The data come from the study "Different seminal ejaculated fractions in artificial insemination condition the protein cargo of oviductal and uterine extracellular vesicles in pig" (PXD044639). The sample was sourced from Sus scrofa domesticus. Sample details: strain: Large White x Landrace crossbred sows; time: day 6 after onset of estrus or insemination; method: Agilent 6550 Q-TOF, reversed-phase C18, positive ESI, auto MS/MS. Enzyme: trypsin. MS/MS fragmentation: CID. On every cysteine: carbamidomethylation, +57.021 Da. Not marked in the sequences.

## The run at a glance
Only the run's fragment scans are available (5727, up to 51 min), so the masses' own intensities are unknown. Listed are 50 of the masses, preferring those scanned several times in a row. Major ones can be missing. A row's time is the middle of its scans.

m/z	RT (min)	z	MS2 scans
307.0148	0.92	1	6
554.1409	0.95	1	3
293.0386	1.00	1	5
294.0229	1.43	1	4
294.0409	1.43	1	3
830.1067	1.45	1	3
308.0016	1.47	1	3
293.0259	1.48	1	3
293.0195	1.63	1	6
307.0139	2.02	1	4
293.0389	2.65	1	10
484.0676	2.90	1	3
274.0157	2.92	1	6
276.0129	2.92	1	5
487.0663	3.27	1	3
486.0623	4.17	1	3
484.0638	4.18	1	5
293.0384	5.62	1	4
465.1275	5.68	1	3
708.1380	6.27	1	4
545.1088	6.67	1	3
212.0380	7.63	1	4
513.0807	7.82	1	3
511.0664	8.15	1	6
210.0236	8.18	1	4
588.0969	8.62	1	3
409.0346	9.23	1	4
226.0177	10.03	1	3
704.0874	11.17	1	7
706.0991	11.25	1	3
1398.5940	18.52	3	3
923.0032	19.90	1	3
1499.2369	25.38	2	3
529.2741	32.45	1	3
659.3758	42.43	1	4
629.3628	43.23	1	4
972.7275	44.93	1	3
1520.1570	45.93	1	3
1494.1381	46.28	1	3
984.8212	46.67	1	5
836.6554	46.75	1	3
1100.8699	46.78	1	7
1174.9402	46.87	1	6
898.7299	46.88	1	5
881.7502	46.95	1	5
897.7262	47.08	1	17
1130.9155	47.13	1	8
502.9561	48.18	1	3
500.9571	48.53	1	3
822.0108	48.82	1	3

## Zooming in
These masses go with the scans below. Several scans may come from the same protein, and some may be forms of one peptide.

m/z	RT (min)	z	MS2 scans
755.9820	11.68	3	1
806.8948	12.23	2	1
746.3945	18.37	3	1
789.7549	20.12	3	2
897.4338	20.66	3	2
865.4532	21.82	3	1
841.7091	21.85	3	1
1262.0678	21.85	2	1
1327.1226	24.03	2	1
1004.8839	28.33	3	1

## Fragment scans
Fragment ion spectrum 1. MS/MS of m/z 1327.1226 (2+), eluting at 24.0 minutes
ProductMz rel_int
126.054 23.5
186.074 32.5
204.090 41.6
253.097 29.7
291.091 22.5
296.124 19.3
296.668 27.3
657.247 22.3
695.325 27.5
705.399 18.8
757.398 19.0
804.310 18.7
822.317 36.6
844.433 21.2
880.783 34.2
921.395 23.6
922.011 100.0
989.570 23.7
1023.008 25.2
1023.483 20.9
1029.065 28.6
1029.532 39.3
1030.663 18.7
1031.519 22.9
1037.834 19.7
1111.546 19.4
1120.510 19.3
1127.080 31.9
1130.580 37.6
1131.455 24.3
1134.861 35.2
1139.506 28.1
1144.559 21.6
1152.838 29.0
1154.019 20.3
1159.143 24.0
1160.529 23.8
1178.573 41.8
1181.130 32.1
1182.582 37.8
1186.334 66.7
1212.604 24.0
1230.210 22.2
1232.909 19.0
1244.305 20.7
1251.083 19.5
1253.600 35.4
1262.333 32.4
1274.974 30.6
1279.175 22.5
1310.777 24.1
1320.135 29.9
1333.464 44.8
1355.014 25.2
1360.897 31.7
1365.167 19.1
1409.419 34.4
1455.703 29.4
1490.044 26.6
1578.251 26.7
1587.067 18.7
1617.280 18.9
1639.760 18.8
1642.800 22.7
Ions assigned: {"757.398": "y7", "844.433": "y8", "921.395": "b8", "657.247": "b6-H2O", "804.310": "b7-H2O"}
Sequence: (ac)-MEAATEFVVESPDVVYSPEAIEAK - 55%; else anything else - 45%

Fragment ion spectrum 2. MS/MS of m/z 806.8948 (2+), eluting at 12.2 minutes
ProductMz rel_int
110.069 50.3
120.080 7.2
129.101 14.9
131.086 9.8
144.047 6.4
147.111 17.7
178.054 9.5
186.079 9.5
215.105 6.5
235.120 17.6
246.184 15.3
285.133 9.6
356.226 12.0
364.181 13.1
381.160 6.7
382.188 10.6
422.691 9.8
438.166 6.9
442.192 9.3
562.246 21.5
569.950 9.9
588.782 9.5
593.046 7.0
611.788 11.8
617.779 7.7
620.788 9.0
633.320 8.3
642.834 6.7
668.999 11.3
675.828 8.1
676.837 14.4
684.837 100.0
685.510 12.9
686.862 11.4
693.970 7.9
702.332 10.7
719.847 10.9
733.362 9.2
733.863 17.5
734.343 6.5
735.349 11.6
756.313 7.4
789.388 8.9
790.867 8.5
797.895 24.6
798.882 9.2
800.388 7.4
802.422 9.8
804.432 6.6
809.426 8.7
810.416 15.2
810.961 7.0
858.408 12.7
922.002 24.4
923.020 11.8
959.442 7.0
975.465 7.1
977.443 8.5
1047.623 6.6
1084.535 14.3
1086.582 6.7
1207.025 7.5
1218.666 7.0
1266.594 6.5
Ions assigned: {"147.111": "y1", "246.184": "y2", "633.320": "y6", "1084.535": "y10", "684.837": "y12^2+", "733.362": "y13^2+", "382.188": "b3", "129.101": "y1-H2O", "356.226": "y3-H2O", "675.828": "y12-H2O^2+", "364.181": "b3-H2O", "797.895": "p-H2O^2+", "120.080": "F immonium"}
Sequence: FPHFNLSHGSDQVK - 99%

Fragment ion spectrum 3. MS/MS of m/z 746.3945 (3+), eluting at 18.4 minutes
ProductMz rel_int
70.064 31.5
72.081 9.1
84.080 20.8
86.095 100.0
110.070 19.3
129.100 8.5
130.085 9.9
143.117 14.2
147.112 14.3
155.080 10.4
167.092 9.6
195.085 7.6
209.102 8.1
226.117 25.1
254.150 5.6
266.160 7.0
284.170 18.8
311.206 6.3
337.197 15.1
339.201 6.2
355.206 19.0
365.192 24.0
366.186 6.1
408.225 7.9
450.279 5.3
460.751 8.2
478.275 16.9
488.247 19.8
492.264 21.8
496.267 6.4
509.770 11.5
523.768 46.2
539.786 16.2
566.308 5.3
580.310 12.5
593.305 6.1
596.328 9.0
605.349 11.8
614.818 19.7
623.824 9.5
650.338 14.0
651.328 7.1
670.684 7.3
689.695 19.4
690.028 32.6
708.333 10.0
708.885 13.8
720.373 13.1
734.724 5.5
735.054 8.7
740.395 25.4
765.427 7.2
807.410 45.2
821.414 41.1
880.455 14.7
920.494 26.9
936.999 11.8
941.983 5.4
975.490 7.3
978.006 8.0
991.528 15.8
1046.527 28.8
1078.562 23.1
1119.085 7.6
Ions assigned: {"147.112": "y1", "284.170": "y2", "355.206": "y3", "492.264": "y4", "605.349": "y5", "720.373": "y6", "807.410": "y7", "920.494": "y8", "460.751": "y8^2+", "991.528": "y9", "496.267": "y9^2+", "1078.562": "y10", "539.786": "y10^2+", "596.328": "y11^2+", "708.885": "y14^2+", "765.427": "y15^2+", "880.455": "y17^2+", "936.999": "y18^2+", "670.684": "y19^3+", "689.695": "y20^3+", "365.192": "b4", "478.275": "b5", "593.305": "b6", "708.333": "b7", "821.414": "b8", "975.490": "b10", "488.247": "b10^2+", "1046.527": "b11", "523.768": "b11^2+", "580.310": "b12^2+", "623.824": "b13^2+", "941.983": "b19^2+", "129.100": "y1-H2O", "130.085": "y1-NH3", "266.160": "y2-H2O", "337.197": "y3-H2O", "614.818": "b13-H2O^2+", "650.338": "b14-H2O^2+", "143.117": "a2", "450.279": "a5", "740.395": "p-H2O^3+", "1119.085": "p^2+", "155.080": "internal PG", "167.092": "internal GH-CO", "195.085": "internal GH", "209.102": "internal HA", "226.117": "internal PGA", "339.201": "internal LPGA", "70.064": "P immonium", "72.081": "V immonium", "84.080": "K-NH3 immonium", "86.095": "L/I immonium", "110.070": "H immonium", "690.028": "y20^3+ iso1"}
Sequence: AVGHLDDLPGALSALSDLHAHK - 99%

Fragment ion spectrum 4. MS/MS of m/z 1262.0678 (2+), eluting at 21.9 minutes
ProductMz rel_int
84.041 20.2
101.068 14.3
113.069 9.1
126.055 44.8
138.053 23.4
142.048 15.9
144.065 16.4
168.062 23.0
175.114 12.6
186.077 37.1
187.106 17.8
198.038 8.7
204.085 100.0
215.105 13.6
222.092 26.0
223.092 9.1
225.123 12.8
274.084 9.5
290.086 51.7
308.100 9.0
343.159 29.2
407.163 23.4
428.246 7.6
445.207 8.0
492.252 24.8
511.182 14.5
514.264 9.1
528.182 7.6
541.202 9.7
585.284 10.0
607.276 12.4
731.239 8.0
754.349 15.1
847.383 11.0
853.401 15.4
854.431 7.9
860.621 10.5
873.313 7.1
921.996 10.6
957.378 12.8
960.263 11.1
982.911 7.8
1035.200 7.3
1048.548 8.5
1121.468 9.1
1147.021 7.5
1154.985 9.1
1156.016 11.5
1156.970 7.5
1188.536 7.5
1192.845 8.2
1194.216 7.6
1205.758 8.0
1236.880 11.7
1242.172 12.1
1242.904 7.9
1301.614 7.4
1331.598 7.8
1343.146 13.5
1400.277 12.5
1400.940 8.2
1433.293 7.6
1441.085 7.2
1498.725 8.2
Ions assigned: {"492.252": "y4", "607.276": "y5", "754.349": "y6", "853.401": "y7", "215.105": "b2", "343.159": "b3", "585.284": "b5", "187.106": "a2"}
Sequence: DVQLESGCNFDYIEVFDGPYR - 90%

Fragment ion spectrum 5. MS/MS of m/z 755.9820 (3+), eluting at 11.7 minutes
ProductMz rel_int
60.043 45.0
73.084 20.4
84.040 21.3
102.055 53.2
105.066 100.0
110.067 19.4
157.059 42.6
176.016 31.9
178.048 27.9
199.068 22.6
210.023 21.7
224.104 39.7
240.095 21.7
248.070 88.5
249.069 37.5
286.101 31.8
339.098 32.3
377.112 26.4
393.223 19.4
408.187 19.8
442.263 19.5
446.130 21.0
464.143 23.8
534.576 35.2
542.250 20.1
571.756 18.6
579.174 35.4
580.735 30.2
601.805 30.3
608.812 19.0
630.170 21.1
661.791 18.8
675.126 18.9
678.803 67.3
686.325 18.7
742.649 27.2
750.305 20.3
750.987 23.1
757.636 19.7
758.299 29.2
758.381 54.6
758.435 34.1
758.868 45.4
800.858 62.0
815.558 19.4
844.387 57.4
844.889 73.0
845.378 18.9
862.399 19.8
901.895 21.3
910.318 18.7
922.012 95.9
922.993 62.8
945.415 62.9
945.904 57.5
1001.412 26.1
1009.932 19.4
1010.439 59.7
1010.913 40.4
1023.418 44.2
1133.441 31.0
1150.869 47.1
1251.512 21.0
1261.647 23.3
Ions assigned: {"408.187": "y3", "1023.418": "y9", "580.735": "y10^2+", "678.803": "y12^2+", "800.858": "y14^2+", "844.387": "y15^2+", "901.895": "y16^2+", "945.415": "y17^2+", "1009.932": "y18^2+", "248.070": "b2", "377.112": "b3", "464.143": "b4", "579.174": "b5", "910.318": "b8", "1001.412": "y18-NH3^2+", "446.130": "b4-H2O", "60.043": "a1", "750.305": "p-NH3^3+", "102.055": "E immonium", "844.889": "y15^2+ iso1"}
Sequence: SCESDSPFPVHPGTAECCTK - 90%

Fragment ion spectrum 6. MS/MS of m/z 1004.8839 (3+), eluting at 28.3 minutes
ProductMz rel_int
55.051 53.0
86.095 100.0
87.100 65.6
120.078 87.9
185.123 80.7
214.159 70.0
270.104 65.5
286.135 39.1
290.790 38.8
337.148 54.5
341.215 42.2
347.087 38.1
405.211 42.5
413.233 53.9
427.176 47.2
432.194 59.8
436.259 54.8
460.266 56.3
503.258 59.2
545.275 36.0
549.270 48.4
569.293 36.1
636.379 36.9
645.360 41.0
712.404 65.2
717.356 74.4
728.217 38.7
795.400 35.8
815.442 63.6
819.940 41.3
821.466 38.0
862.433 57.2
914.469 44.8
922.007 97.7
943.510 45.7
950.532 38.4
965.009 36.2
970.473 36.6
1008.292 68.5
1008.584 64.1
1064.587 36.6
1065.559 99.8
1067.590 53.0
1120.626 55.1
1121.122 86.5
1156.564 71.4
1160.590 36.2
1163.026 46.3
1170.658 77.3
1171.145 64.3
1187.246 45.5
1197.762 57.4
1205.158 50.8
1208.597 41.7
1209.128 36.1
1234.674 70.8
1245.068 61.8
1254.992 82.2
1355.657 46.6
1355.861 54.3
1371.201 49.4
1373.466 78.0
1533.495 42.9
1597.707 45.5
Ions assigned: {"712.404": "y13^2+", "819.940": "y15^2+", "1120.626": "y20^2+", "1234.674": "y22^2+", "943.510": "y25^3+", "432.194": "b4", "545.275": "b5", "86.095": "L/I immonium", "1121.122": "y20^2+ iso1"}
Sequence: IASCLEVLDLFLSQPHPVLSSFVLAEK - 60%; else anything else - 40%

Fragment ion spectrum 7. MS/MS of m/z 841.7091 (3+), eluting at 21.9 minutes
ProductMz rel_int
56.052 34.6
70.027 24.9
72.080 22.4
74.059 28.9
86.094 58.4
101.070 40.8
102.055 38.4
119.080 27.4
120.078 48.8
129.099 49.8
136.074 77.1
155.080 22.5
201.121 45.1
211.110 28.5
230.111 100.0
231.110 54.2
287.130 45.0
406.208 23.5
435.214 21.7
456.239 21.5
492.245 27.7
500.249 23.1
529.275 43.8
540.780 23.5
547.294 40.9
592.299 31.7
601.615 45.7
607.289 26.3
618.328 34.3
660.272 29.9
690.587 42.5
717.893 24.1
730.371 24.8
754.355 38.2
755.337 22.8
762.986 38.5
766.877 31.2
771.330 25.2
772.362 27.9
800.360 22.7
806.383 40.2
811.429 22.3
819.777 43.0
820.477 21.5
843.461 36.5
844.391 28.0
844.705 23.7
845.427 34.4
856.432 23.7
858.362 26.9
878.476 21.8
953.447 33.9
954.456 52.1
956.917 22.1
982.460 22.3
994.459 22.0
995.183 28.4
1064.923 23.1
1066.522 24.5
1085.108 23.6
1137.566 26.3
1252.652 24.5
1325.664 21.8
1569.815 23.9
Ions assigned: {"607.289": "y5", "754.355": "y6", "982.460": "y8", "456.239": "b4", "72.080": "V immonium", "86.094": "L/I immonium", "101.070": "Q immonium", "102.055": "E immonium", "120.078": "F immonium", "136.074": "Y immonium"}
Sequence: DVQLESGCNFDYIEVFDGPYR - 60%; else anything else - 40%

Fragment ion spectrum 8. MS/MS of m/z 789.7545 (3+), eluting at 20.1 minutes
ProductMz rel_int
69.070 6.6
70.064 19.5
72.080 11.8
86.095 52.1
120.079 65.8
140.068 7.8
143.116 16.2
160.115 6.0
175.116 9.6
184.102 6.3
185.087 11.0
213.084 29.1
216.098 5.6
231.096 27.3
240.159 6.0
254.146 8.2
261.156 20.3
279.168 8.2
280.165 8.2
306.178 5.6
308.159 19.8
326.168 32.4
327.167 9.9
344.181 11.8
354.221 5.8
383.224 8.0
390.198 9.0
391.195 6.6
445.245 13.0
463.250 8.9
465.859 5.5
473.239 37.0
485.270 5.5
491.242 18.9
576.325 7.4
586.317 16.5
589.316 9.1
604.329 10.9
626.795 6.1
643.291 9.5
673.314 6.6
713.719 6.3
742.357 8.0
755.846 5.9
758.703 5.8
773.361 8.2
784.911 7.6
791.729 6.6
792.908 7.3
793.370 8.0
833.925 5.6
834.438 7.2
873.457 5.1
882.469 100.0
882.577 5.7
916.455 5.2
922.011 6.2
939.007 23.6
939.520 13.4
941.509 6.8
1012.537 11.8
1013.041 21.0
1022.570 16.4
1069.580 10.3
Ions assigned: {"1022.570": "y9", "882.469": "y16^2+", "939.007": "y17^2+", "1012.537": "y18^2+", "231.096": "b2", "344.181": "b3", "491.242": "b4", "604.329": "b5", "873.457": "y16-H2O^2+", "213.084": "b2-H2O", "326.168": "b3-H2O", "473.239": "b4-H2O", "586.317": "b5-H2O", "463.250": "a4", "261.156": "internal LF", "643.291": "internal PVSTEE", "70.064": "P immonium", "72.080": "V immonium", "86.095": "L/I immonium", "120.079": "F immonium", "1013.041": "y18^2+ iso1"}
Sequence: ETLFLPVSTEEVPPRPPSFPK - 90%

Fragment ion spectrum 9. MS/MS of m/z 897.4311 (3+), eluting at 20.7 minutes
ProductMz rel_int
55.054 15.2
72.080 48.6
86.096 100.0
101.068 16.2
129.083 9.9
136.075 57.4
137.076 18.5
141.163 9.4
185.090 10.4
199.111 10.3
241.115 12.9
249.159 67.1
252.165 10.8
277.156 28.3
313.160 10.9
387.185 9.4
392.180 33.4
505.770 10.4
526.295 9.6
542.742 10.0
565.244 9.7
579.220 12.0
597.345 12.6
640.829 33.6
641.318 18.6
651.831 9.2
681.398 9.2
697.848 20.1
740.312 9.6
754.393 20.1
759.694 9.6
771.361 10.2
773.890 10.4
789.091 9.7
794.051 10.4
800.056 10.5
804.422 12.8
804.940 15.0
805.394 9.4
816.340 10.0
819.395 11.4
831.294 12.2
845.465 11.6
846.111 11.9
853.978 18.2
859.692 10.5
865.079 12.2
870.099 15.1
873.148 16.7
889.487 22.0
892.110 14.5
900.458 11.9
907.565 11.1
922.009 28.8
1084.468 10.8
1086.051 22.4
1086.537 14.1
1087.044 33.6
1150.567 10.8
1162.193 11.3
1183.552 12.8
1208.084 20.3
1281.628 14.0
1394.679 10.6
Ions assigned: {"526.295": "y4", "640.829": "y11^2+", "1394.679": "y13", "697.848": "y13^2+", "754.393": "y14^2+", "1086.051": "y20^2+", "805.394": "y22^3+", "277.156": "b2", "392.180": "b3", "1084.468": "b9", "1183.552": "b10", "249.159": "a2", "72.080": "V immonium", "86.096": "L/I immonium", "136.075": "Y immonium"}
Sequence: YLDQSCFAVVLGGPEETGQLLEHK - 90%

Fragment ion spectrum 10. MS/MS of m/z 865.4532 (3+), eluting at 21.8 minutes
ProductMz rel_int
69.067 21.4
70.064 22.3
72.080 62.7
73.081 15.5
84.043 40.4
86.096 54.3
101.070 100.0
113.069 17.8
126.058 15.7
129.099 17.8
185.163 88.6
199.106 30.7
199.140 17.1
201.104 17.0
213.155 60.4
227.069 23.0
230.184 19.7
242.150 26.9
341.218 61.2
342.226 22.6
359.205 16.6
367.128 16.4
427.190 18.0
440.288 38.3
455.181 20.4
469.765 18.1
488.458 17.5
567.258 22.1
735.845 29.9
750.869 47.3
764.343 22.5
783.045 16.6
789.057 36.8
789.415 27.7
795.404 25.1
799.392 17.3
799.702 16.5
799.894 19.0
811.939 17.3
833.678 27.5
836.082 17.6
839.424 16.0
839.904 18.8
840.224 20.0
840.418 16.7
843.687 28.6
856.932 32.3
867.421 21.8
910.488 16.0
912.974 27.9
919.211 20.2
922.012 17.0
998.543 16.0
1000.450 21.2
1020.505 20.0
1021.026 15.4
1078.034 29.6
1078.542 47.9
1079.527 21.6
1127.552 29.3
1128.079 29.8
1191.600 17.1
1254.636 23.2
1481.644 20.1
Ions assigned: {"839.424": "y7", "799.392": "y13^2+", "1020.505": "y17^2+", "1078.034": "y18^2+", "1127.552": "y19^2+", "1191.600": "y20^2+", "341.218": "b3", "440.288": "b4", "185.163": "a2", "70.064": "P immonium", "72.080": "V immonium", "84.043": "E-H2O immonium", "86.096": "L/I immonium", "101.070": "Q immonium", "799.894": "y13^2+ iso1", "1078.542": "y18^2+ iso1"}
Sequence: VLQVDESIIKPEQEFFTAPFEK - 90%

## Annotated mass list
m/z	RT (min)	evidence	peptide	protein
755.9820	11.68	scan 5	SCESDSPFPVHPGTAECCTK	Vitamin D-binding protein (A0A8D0T3D6)
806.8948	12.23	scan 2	FPHFNLSHGSDQVK	HBA (or a close relative)
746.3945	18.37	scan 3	AVGHLDDLPGALSALSDLHAHK	HBA (or a close relative)
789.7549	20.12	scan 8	ETLFLPVSTEEVPPRPPSFPK	SLC15A2
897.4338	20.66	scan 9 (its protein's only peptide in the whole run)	YLDQSCFAVVLGGPEETGQLLEHK	aldehyde dehydrogenase [NAD(P)(+)] (A0A480VUJ9) (rests on one peptide)
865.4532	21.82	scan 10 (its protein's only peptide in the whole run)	VLQVDESIIKPEQEFFTAPFEK	Anoctamin (A0A4X1TVS5) (rests on one peptide)
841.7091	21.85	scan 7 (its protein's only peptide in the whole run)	DVQLESGCNFDYIEVFDGPYR (uncertain)	DMBT1, if the peptide is right (rests on one peptide)
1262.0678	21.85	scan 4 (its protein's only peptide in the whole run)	DVQLESGCNFDYIEVFDGPYR	DMBT1 (rests on one peptide)
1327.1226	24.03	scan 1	(ac)-MEAATEFVVESPDVVYSPEAIEAK (uncertain)	ISYNA1, if the peptide is right
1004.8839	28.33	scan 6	IASCLEVLDLFLSQPHPVLSSFVLAEK (uncertain)	Fatty acid synthase (A0A4X1U8L3), if the peptide is right

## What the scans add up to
- Scans 2 and 3: 2 peptides of Hemoglobin subunit alpha (HBA, P01965). These scans cover residues 43-56 and 69-90 of its 141 residues.